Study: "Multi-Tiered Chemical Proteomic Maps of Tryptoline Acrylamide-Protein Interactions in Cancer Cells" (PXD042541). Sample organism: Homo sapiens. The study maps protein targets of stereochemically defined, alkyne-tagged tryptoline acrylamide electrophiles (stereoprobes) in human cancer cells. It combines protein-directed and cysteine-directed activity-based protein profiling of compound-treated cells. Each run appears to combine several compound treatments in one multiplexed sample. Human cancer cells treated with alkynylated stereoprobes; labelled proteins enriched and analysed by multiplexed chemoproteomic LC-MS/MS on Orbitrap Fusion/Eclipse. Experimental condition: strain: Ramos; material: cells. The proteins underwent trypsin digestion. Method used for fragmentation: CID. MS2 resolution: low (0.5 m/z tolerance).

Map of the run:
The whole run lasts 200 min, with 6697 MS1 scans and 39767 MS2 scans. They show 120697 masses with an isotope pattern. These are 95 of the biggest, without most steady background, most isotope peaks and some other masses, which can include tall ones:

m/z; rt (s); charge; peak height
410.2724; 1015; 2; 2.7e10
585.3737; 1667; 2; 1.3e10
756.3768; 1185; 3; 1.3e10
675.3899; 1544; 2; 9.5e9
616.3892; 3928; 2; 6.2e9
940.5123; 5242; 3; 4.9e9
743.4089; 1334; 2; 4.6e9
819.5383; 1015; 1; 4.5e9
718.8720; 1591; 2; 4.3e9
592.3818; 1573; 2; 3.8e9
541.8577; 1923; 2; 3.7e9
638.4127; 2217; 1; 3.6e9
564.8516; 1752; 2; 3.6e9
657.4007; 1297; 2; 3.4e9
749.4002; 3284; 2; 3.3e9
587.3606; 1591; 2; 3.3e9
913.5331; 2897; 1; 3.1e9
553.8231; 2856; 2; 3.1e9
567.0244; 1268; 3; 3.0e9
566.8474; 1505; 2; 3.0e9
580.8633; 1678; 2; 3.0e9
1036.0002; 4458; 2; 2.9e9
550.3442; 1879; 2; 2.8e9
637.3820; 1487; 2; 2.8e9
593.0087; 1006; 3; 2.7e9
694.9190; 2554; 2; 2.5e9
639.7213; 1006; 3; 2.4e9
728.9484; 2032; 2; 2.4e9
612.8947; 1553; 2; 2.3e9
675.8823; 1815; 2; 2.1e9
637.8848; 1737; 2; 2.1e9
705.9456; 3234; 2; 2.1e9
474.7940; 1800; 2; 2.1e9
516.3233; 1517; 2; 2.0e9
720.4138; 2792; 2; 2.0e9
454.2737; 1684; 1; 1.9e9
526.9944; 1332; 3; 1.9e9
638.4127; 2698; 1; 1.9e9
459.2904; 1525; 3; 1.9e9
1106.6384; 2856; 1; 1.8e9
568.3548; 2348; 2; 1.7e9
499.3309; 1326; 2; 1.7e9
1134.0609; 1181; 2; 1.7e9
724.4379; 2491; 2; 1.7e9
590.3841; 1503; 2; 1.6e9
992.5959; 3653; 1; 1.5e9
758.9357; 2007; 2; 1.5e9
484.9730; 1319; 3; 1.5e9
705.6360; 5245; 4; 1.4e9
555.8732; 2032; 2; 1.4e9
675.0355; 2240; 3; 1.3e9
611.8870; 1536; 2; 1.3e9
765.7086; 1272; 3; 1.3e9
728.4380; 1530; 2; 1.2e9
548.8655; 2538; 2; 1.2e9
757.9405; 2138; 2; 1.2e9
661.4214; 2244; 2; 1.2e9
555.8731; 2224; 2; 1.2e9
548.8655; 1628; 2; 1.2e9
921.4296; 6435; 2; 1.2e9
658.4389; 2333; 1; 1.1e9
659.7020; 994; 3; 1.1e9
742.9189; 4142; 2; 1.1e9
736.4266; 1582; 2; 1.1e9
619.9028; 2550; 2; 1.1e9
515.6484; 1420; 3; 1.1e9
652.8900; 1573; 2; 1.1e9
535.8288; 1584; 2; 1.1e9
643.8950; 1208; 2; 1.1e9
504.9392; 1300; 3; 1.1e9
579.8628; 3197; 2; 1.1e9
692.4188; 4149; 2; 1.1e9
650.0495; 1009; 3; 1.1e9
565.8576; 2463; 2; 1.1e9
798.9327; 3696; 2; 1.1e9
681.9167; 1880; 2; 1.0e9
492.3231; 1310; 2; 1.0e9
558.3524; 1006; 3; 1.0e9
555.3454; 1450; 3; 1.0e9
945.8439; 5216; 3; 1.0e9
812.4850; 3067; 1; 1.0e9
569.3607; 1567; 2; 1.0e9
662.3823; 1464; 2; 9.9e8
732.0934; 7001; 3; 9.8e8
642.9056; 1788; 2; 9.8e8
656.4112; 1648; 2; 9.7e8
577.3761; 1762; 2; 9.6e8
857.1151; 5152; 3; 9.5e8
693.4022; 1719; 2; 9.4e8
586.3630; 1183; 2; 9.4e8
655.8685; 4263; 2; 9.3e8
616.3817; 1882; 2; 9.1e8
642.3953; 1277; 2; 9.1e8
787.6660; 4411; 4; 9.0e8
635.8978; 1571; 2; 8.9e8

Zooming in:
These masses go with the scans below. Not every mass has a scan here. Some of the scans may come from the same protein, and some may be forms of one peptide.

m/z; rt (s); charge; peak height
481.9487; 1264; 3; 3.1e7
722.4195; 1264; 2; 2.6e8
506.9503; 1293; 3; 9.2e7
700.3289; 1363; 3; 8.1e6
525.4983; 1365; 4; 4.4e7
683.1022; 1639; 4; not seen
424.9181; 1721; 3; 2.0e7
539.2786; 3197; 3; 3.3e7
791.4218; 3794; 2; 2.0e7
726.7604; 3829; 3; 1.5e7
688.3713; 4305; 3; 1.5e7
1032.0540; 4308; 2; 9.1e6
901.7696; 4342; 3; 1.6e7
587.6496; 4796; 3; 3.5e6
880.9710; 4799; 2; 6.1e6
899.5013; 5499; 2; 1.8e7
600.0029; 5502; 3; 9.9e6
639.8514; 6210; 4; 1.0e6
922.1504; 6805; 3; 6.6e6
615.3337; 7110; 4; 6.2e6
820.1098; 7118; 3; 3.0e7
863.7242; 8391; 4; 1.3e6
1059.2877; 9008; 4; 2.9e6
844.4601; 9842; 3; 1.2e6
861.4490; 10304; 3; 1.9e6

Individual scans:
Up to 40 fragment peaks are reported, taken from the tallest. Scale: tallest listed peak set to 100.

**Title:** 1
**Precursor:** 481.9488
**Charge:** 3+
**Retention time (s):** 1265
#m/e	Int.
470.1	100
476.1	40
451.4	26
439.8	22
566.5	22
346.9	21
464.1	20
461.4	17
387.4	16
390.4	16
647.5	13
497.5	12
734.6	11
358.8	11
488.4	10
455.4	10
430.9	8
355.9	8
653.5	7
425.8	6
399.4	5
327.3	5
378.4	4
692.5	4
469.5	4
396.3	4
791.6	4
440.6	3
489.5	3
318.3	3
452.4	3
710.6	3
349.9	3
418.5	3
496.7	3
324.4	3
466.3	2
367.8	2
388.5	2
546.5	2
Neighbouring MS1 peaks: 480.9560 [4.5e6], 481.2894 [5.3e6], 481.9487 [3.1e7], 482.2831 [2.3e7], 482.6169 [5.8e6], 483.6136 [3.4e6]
Annotation: 324.4 [b4++]; 327.3 [y3++]; 346.9 [y4-H2O++]; 355.9 [y4++]; 358.8 [b5-H2O++]; 367.8 [b5++]; 387.4 [b6-H2O++]; 390.4 [a1]; 396.3 [b6++]; 399.4 [y5++]; 418.5 [b1]; 439.8 [b7++]; 451.4 [y1]; 452.4 [y1 isotope]; 461.4 [a2]; 476.1 [prec-H2O+++]; 488.4 [b8-H2O++]; 497.5 [b8++]; 546.5 [b3]; 566.5 [y2]; 647.5 [b4]; 653.5 [y3]; 692.5 [y4-H2O]; 710.6 [y4]; 734.6 [b5]; 791.6 [b6]
Sequence: (+304.21)-LAGTSGSDK(+304.21)
How sure: very strong

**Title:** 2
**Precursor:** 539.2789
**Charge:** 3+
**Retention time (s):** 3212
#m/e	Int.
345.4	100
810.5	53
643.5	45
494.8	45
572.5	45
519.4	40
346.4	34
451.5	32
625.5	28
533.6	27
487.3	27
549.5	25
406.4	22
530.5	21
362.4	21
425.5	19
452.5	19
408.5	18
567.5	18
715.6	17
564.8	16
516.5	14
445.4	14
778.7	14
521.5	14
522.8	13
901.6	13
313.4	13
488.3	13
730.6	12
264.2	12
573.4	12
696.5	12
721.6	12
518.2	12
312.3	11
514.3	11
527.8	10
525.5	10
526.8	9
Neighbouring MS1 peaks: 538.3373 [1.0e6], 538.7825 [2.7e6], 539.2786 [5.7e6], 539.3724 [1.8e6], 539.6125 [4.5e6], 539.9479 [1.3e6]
Annotation: 312.3 [y2]; 425.5 [y3]; 487.3 [b5++]; 516.5 [y8-H2O++]; 525.5 [y8++]; 533.6 [prec-H2O+++]; 549.5 [b2-H2O]; 567.5 [b2]; 572.5 [y4]; 573.4 [y4 isotope]; 643.5 [y5]; 696.5 [b3]; 721.6 [b9++]; 810.5 [b4]
Sequence: (+304.21)-FDENYAFLHR
How sure: very strong

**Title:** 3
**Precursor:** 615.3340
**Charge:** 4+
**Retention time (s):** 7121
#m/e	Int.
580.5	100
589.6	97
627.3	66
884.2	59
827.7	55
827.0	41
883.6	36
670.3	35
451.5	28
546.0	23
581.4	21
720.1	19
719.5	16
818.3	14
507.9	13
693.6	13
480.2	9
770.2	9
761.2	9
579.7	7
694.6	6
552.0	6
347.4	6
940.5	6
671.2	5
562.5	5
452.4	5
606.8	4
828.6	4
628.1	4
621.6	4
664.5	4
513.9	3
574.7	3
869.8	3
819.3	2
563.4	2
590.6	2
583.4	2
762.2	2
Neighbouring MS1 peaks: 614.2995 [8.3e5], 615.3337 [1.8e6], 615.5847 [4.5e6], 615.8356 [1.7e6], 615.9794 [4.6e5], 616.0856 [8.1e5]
Annotation: 347.4 [y3++]; 451.5 [y1]; 452.4 [y1 isotope]; 580.5 [y2]; 581.4 [y2 isotope]; 670.3 [b9++]; 693.6 [y3]; 694.6 [y3 isotope]; 719.5 [b10++]; 761.2 [b11-H2O++]; 770.2 [b11++]; 827.0 [b12++]; 883.6 [b13++]
Sequence: (+304.21)-EVGSHFDDFVTNLIEK(+304.21)
How sure: very strong

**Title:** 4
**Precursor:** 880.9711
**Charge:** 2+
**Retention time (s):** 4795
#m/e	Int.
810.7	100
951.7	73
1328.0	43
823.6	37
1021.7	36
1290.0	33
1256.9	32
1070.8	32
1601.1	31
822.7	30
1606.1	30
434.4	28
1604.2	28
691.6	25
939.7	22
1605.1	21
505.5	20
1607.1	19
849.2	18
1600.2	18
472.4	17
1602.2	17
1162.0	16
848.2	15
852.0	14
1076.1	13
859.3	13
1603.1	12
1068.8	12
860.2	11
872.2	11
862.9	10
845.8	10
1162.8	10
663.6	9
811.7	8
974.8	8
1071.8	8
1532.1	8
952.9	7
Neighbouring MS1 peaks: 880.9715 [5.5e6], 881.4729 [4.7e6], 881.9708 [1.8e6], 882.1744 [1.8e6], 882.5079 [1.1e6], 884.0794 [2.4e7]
Annotation: 434.4 [b1]; 472.4 [y4]; 505.5 [b2]; 663.6 [a3]; 691.6 [b3]; 810.7 [y7]; 811.7 [y7 isotope]; 822.7 [b4]; 872.2 [prec-H2O++]; 939.7 [y8]; 951.7 [b5]; 952.9 [b5 isotope]; 1070.8 [y9]; 1071.8 [y9 isotope]; 1256.9 [y10]; 1290.0 [b8]; 1328.0 [y11]
Sequence: (+304.21)-EAWMEPLQPTVR
How sure: very strong

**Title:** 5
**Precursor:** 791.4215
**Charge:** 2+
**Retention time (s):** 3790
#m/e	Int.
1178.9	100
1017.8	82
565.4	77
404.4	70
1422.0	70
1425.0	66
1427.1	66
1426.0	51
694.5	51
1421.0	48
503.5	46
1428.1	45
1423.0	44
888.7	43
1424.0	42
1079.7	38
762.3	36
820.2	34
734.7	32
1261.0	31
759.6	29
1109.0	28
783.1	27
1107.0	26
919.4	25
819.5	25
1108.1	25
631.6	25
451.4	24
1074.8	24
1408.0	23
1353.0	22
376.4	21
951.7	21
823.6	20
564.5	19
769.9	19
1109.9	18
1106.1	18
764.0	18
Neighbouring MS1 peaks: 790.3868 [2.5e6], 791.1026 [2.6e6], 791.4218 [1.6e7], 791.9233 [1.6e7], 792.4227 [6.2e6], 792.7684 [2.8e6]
Annotation: 376.4 [a1]; 404.4 [b1]; 503.5 [b2]; 565.4 [y4]; 631.6 [b3]; 694.5 [y5]; 759.6 [b4]; 823.6 [y6]; 888.7 [b5]; 951.7 [y7]; 1017.8 [b6]; 1074.8 [b7]; 1079.7 [y8]; 1178.9 [y9]; 1261.0 [b8]; 1408.0 [b9]
Sequence: (+304.21)-VVQQEEGWFR
How sure: very strong

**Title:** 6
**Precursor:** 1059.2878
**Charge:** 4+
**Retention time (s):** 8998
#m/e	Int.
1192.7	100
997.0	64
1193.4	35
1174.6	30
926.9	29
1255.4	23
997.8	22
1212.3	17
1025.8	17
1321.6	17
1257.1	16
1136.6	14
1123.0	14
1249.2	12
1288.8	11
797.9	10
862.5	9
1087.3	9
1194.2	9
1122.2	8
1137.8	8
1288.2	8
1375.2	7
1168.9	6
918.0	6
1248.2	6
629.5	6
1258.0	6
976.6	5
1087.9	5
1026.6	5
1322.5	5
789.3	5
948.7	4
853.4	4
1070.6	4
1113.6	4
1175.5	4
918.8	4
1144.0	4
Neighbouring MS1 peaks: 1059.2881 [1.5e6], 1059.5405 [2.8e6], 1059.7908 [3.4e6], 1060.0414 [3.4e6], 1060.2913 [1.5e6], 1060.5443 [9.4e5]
Annotation: -
Sequence: not identified

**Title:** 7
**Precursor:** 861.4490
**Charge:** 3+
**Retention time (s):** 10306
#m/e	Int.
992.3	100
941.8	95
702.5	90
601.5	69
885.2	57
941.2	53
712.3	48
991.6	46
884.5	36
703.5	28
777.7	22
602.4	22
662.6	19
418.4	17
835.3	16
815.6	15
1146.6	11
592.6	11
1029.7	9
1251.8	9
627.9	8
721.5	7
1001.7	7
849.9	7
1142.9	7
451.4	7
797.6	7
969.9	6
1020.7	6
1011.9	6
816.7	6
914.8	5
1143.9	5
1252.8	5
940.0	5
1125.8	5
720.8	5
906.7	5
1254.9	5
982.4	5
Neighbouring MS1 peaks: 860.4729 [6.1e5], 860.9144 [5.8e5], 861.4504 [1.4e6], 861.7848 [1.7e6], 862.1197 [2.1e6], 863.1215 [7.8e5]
Annotation: 418.4 [b1]; 592.6 [b7++]; 601.5 [y5]; 602.4 [y5 isotope]; 702.5 [y6]; 703.5 [y6 isotope]; 712.3 [b10-H2O++]; 777.7 [b11++]; 797.6 [y7-H2O]; 815.6 [y7]; 816.7 [y7 isotope]; 835.3 [b12++]; 884.5 [b13++]; 914.8 [y8]; 941.2 [b14++]; 991.6 [b15++]; 1020.7 [b6]; 1029.7 [y9]; 1142.9 [y10]; 1143.9 [y10 isotope]; 1254.9 [b8]
Sequence: (+304.21)-IPDQDFYASVLDVLTPDDVR
How sure: strong

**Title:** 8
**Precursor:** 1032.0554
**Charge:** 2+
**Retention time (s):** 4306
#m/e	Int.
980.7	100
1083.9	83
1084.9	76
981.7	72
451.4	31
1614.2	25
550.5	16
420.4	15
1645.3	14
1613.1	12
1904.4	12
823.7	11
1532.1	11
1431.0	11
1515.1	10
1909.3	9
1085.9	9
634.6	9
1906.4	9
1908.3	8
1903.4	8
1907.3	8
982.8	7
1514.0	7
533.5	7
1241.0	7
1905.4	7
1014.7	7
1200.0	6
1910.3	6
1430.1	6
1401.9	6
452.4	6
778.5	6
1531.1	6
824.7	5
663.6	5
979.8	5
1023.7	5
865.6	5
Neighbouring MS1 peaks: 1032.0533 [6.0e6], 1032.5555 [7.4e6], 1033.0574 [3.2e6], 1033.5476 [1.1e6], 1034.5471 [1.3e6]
Annotation: 420.4 [b1]; 451.4 [y1]; 452.4 [y1 isotope]; 550.5 [y2]; 634.6 [b3]; 778.5 [b5]; 823.7 [y4]; 824.7 [y4 isotope]; 865.6 [b6]; 980.7 [b7]; 981.7 [b7 isotope]; 1083.9 [y6]; 1241.0 [b9]; 1430.1 [y10]; 1531.1 [y11]; 1613.1 [b12]
Sequence: (+304.21)-DITGSSDPYC(+57.02)IVK(+304.21)
How sure: very strong

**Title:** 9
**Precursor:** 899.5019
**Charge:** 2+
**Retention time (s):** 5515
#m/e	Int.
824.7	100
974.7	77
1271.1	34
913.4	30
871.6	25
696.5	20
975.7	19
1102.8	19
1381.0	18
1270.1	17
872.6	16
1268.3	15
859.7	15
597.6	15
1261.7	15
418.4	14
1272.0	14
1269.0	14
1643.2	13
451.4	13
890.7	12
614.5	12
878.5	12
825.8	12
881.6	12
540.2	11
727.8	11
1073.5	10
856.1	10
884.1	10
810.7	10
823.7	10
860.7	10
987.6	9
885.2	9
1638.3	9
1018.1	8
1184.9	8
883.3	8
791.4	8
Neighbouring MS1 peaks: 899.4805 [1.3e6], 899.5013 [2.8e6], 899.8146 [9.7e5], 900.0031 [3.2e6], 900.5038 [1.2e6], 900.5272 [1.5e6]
Annotation: 418.4 [b1]; 451.4 [y1]; 597.6 [y2-NH3]; 614.5 [y2]; 696.5 [b3]; 727.8 [y3]; 824.7 [y4]; 825.8 [y4 isotope]; 859.7 [b4]; 860.7 [b4 isotope]; 890.7 [prec-H2O++]; 974.7 [b5]; 975.7 [b5 isotope]; 1102.8 [y6]; 1184.9 [b7]
Sequence: (+304.21)-IYDYDPLYK(+304.21)
How sure: very strong

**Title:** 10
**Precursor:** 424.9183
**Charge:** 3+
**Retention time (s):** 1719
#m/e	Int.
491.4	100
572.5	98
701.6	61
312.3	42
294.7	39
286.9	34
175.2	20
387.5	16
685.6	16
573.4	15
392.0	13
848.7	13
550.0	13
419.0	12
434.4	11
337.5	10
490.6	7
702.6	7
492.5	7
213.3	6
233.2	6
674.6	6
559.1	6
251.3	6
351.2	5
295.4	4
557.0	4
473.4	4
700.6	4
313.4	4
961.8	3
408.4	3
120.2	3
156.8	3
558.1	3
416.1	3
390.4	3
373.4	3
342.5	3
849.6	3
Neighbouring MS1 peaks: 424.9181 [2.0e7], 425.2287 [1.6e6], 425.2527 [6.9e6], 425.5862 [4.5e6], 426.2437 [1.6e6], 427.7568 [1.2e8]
Annotation: 120.2 [imm F]; 156.8 [y2++]; 175.2 [y1]; 213.3 [y3++]; 286.9 [y4++]; 294.7 [b3++]; 312.3 [y2]; 342.5 [b4-H2O++]; 351.2 [b4++]; 392.0 [y6++]; 408.4 [y3-NH3]; 419.0 [prec-H2O+++]; 434.4 [b1]; 473.4 [b2-H2O]; 491.4 [b2]; 492.5 [b2 isotope]; 550.0 [b7++]; 572.5 [y4]; 573.4 [y4 isotope]; 685.6 [y5]; 701.6 [b4]; 702.6 [b4 isotope]; 848.7 [b5]; 849.6 [b5 isotope]; 961.8 [b6]
Sequence: (+304.21)-EGPLFIHR
How sure: very strong

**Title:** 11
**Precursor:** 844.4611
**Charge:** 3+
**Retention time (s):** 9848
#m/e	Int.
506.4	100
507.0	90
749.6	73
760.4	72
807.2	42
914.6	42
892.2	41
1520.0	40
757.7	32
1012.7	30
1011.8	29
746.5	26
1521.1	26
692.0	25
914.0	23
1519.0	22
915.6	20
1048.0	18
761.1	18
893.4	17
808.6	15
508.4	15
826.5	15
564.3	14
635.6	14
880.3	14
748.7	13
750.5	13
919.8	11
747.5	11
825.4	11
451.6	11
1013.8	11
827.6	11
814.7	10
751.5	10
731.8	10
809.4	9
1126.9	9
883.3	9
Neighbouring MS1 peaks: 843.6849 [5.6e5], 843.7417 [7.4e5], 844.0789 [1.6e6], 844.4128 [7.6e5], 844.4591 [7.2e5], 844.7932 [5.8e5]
Annotation: -
Sequence: unknown

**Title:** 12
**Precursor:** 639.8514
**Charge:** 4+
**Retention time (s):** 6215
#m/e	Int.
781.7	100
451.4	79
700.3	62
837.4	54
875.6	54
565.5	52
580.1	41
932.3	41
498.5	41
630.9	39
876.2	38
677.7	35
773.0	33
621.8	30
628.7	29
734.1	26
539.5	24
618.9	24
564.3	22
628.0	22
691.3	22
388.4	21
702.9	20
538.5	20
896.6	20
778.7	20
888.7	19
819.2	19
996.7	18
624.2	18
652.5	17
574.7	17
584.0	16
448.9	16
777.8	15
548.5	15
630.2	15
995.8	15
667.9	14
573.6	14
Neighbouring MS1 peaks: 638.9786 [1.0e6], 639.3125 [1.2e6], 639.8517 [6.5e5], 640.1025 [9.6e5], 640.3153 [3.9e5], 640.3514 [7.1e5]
Annotation: 448.9 [b8++]; 451.4 [y1]; 498.5 [b9++]; 539.5 [b5]; 548.5 [y2-NH3]; 565.5 [y2]; 580.1 [b10++]; 621.8 [b16+++]; 628.7 [b11++]; 652.5 [b6]; 700.3 [y9++]; 781.7 [y10++]; 819.2 [b14++]; 875.6 [b15++]; 888.7 [y12++]; 896.6 [b8]; 932.3 [b16++]; 995.8 [b9]; 996.7 [b17++]
Sequence: RDPVALEDVYPIHMILENK(+304.21)
How sure: very strong

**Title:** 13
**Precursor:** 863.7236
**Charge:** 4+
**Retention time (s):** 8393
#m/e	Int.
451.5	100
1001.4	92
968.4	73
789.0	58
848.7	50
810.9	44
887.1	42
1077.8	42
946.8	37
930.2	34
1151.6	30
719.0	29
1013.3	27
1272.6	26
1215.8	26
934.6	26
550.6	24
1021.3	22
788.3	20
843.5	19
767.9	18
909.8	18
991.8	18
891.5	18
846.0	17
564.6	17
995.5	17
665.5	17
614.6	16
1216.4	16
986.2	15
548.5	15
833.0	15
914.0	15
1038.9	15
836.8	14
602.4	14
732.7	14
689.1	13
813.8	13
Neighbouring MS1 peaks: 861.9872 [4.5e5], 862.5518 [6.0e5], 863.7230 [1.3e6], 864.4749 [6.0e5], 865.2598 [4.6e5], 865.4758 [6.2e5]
Annotation: 451.5 [y1]; 550.6 [y2]; 602.4 [b3]; 665.5 [y3]; 689.1 [b11++]; 732.7 [b12++]; 891.5 [y5-H2O]; 986.2 [y11-H2O++]; 995.5 [y11++]; 1001.4 [b8]; 1038.9 [y12++]; 1077.8 [b15++]; 1151.6 [y7]; 1215.8 [b17++]; 1272.6 [b18++]
Sequence: (+304.21)-LAIGVEGGFDLSEEK(+304.21)FELDEDVK(+304.21)
How sure: very strong

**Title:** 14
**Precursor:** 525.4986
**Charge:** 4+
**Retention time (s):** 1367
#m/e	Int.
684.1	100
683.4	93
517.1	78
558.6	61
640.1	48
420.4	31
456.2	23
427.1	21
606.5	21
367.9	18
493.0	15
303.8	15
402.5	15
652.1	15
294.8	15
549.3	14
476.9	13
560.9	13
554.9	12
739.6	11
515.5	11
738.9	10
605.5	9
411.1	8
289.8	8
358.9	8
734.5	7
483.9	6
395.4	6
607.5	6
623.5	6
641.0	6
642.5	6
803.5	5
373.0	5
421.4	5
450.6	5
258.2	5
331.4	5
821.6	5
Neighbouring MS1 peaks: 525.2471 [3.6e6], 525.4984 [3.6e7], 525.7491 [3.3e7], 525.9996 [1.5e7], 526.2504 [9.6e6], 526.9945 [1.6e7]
Annotation: 303.8 [b2++]; 367.9 [b3++]; 395.4 [y6++]; 420.4 [b1]; 421.4 [b1 isotope]; 427.1 [y9+++]; 456.2 [y10+++]; 476.9 [y7++]; 515.5 [y4]; 549.3 [y8-H2O++]; 558.6 [y8++]; 560.9 [y12+++]; 606.5 [b2]; 607.5 [b2 isotope]; 640.1 [y9++]; 683.4 [y10++]; 734.5 [b3]; 803.5 [b4-H2O]; 821.6 [b4]
Sequence: (+304.21)-DWQSYYYHHPQDR
How sure: very strong

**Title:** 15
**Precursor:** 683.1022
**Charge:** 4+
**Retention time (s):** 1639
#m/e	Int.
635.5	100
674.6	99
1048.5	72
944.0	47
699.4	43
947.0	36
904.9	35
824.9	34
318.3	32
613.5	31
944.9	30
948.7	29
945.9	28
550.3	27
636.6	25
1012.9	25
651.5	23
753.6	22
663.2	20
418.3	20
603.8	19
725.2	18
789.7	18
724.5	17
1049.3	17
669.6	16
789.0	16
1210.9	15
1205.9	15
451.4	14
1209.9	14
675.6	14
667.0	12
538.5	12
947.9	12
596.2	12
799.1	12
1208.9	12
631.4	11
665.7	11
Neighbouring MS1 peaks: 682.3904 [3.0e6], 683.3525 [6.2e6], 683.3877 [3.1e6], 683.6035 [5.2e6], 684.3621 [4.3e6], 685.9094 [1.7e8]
Annotation: 318.3 [y3++]; 418.3 [y5++]; 451.4 [y1]; 538.5 [y2]; 596.2 [b10++]; 631.4 [b11++]; 635.5 [y3]; 636.6 [y3 isotope]; 724.5 [b12++]; 789.0 [b13++]; 824.9 [b14++]; 904.9 [b15++]; 1048.5 [b18++]
Sequence: (+304.21)-AGVRPSSSGSAWEAC(+57.02)SEAPSK(+304.21)
How sure: very strong

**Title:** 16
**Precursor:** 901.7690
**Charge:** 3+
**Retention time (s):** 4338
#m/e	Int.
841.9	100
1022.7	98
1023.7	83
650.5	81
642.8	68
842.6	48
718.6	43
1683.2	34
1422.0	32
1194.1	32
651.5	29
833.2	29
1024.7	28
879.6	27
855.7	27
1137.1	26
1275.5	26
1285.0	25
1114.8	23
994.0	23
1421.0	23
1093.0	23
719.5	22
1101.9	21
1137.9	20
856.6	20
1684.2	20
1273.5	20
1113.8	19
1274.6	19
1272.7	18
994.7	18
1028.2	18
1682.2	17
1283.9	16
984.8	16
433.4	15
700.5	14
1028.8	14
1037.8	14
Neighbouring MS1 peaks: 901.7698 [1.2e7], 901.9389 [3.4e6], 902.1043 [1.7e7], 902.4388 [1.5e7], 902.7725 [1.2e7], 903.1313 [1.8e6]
Annotation: 433.4 [b1]; 642.8 [y12++]; 650.5 [b3]; 651.5 [b3 isotope]; 718.6 [y7]; 855.7 [y8]; 984.8 [y9 or b14-H2O++]; 994.0 [b14++]; 1022.7 [b6]; 1113.8 [y10]; 1421.0 [b9]
Sequence: (+304.21)-QGC(+57.02)PFQPWDGLEEHSQALSGR
How sure: strong

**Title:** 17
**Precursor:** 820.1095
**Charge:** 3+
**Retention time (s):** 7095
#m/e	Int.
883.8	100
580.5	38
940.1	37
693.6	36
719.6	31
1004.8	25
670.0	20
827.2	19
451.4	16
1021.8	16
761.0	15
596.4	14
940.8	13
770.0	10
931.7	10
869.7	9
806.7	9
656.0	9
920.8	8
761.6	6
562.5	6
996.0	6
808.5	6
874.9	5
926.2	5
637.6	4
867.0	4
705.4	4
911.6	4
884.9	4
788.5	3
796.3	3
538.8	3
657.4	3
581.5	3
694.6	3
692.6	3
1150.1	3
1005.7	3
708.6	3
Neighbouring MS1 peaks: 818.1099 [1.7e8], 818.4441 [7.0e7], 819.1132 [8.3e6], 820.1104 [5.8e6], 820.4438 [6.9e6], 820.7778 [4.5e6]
Same neutral mass as scan 3, in a different charge state and at about the same time. The peaks in common include scan 3's b9++, b10++, b11++, b12++, b13++, y1, y2 and y3.
Annotation: 451.4 [y1]; 538.8 [b7++]; 580.5 [y2]; 581.5 [y2 isotope]; 596.4 [b8++]; 670.0 [b9++]; 693.6 [y3]; 694.6 [y3 isotope]; 719.6 [b10++]; 761.0 [b11-H2O++]; 770.0 [b11++]; 806.7 [y4]; 827.2 [b12++]; 883.8 [b13++]; 920.8 [y5]; 926.2 [y13-H2O++]; 940.1 [b14++]; 1004.8 [b15++]; 1021.8 [y6]
Sequence: (+304.21)-EVGSHFDDFVTNLIEK(+304.21)
How sure: very strong

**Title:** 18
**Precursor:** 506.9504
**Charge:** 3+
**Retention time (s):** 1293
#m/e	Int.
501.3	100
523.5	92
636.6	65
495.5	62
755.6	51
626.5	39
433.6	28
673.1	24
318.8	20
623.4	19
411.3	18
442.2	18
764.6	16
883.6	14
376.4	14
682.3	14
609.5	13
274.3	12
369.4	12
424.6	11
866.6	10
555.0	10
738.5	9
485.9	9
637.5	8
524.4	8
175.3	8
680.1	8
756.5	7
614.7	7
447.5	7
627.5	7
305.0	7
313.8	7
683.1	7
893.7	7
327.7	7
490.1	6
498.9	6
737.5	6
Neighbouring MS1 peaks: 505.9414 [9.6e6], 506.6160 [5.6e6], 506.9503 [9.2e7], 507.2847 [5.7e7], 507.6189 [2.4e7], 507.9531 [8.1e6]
Annotation: 175.3 [y1]; 274.3 [y2]; 305.0 [y5-H2O++]; 313.8 [y5++]; 318.8 [b3++]; 369.4 [y6-H2O++]; 376.4 [b1]; 411.3 [y3]; 433.6 [y7-H2O++]; 442.2 [y7++]; 447.5 [b5++]; 490.1 [y8-H2O++]; 495.5 [a2 or b6-H2O++]; 498.9 [y8++]; 501.3 [prec-H2O+++]; 523.5 [b2]; 524.4 [b2 isotope]; 555.0 [b7++]; 609.5 [y5-NH3]; 614.7 [b8-H2O++]; 623.4 [b8++]; 626.5 [y5]; 627.5 [y5 isotope]; 636.6 [b3]; 637.5 [b3 isotope]; 673.1 [b9++]; 737.5 [y6-H2O]; 738.5 [y6-NH3]; 755.6 [y6]; 756.5 [y6 isotope]; 764.6 [b4]; 883.6 [y7]; 893.7 [b5]
Sequence: (+304.21)-AFLQENTHVR
How sure: very strong

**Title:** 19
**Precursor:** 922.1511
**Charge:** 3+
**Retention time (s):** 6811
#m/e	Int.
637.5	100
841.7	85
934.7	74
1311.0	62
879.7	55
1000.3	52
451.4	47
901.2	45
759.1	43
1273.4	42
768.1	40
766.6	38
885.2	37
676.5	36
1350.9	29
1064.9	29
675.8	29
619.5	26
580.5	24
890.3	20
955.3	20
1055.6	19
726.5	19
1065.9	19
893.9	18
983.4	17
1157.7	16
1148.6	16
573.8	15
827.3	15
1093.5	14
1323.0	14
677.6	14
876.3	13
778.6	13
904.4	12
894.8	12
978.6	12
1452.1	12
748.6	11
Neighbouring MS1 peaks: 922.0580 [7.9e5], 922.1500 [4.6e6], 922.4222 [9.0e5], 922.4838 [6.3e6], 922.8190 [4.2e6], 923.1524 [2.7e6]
Annotation: 451.4 [y1]; 580.5 [y2]; 619.5 [b10++ or y3-H2O]; 637.5 [y3]; 675.8 [b11++]; 726.5 [b12++]; 748.6 [y4-H2O]; 766.6 [y4]; 768.1 [b13-H2O++]; 778.6 [b5]; 841.7 [b14-H2O++]; 879.7 [y5]; 885.2 [b15-H2O++]; 893.9 [b15++]; 934.7 [b16-H2O++]; 978.6 [y6 or a8]; 1000.3 [b17++]; 1055.6 [b18-H2O++]; 1064.9 [b18++]; 1093.5 [b19++]; 1148.6 [b9-H2O or b20-H2O++]; 1157.7 [b20++]; 1350.9 [b11]
Sequence: (+304.21)-SASLDNGGC(+57.02)ALTTFSVLEGEK(+304.21)
How sure: very strong

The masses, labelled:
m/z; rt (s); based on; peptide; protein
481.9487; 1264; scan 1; (+304.21)-LAGTSGSDK(+304.21); THYN1
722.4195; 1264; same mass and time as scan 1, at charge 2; (+304.21)-LAGTSGSDK(+304.21); THYN1
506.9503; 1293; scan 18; (+304.21)-AFLQENTHVR; APOBEC3B (or a close relative)
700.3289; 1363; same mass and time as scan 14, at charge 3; (+304.21)-DWQSYYYHHPQDR; HNRNPUL2
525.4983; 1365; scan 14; (+304.21)-DWQSYYYHHPQDR; HNRNPUL2
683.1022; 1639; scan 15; (+304.21)-AGVRPSSSGSAWEAC(+57.02)SEAPSK(+304.21); GTF3C1
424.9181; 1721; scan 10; (+304.21)-EGPLFIHR; RASA4 (or a close relative)
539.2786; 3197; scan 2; (+304.21)-FDENYAFLHR; APOBEC3B
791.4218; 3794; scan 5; (+304.21)-VVQQEEGWFR; RASA4 (or a close relative)
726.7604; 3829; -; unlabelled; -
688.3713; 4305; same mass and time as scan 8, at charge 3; (+304.21)-DITGSSDPYC(+57.02)IVK(+304.21); RASA4 (or a close relative)
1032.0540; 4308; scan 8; (+304.21)-DITGSSDPYC(+57.02)IVK(+304.21); RASA4 (or a close relative)
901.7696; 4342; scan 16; (+304.21)-QGC(+57.02)PFQPWDGLEEHSQALSGR; APOBEC3B
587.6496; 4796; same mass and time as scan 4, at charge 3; (+304.21)-EAWMEPLQPTVR; RASA4
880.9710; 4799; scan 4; (+304.21)-EAWMEPLQPTVR; RASA4
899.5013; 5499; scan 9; (+304.21)-IYDYDPLYK(+304.21); APOBEC3B (or a close relative)
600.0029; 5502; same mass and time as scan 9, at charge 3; (+304.21)-IYDYDPLYK(+304.21); APOBEC3B (or a close relative)
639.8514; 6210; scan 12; RDPVALEDVYPIHMILENK(+304.21); GTF3C1
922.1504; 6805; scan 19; (+304.21)-SASLDNGGC(+57.02)ALTTFSVLEGEK(+304.21); SOAT1
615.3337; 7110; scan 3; (+304.21)-EVGSHFDDFVTNLIEK(+304.21); SOAT1
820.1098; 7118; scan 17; (+304.21)-EVGSHFDDFVTNLIEK(+304.21); SOAT1
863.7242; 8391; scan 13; (+304.21)-LAIGVEGGFDLSEEK(+304.21)FELDEDVK(+304.21); USP5
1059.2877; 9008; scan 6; unlabelled; -
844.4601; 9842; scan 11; unlabelled; -
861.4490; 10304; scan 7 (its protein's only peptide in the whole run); (+304.21)-IPDQDFYASVLDVLTPDDVR; TTLL4 (rests on one peptide)

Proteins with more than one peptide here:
- Scans 2, 9, 16 and 18: 4 peptides of DNA dC->dU-editing enzyme APOBEC-3B (APOBEC3B, Q9UH17). These scans cover residues 174-183, 295-304, 312-320 and 352-372 of its 382 residues. 2 of the peptides could also come from a close relative.
- Scans 3, 17 and 19: 2 peptides of Sterol O-acyltransferase 1 (SOAT1, P35610). These scans cover residues 68-104 of its 550 residues.
- Scans 4, 5, 8 and 10: 4 peptides of Ras GTPase-activating protein 4 (RASA4, O43374). These scans cover residues 21-33, 224-233, 522-533 and 570-577 of its 803 residues. 3 of the peptides could also come from a close relative.
- Scans 12 and 15: 2 peptides of General transcription factor 3C polypeptide 1 (GTF3C1, Q12789). These scans cover residues 89-107 and 839-859 of its 2109 residues.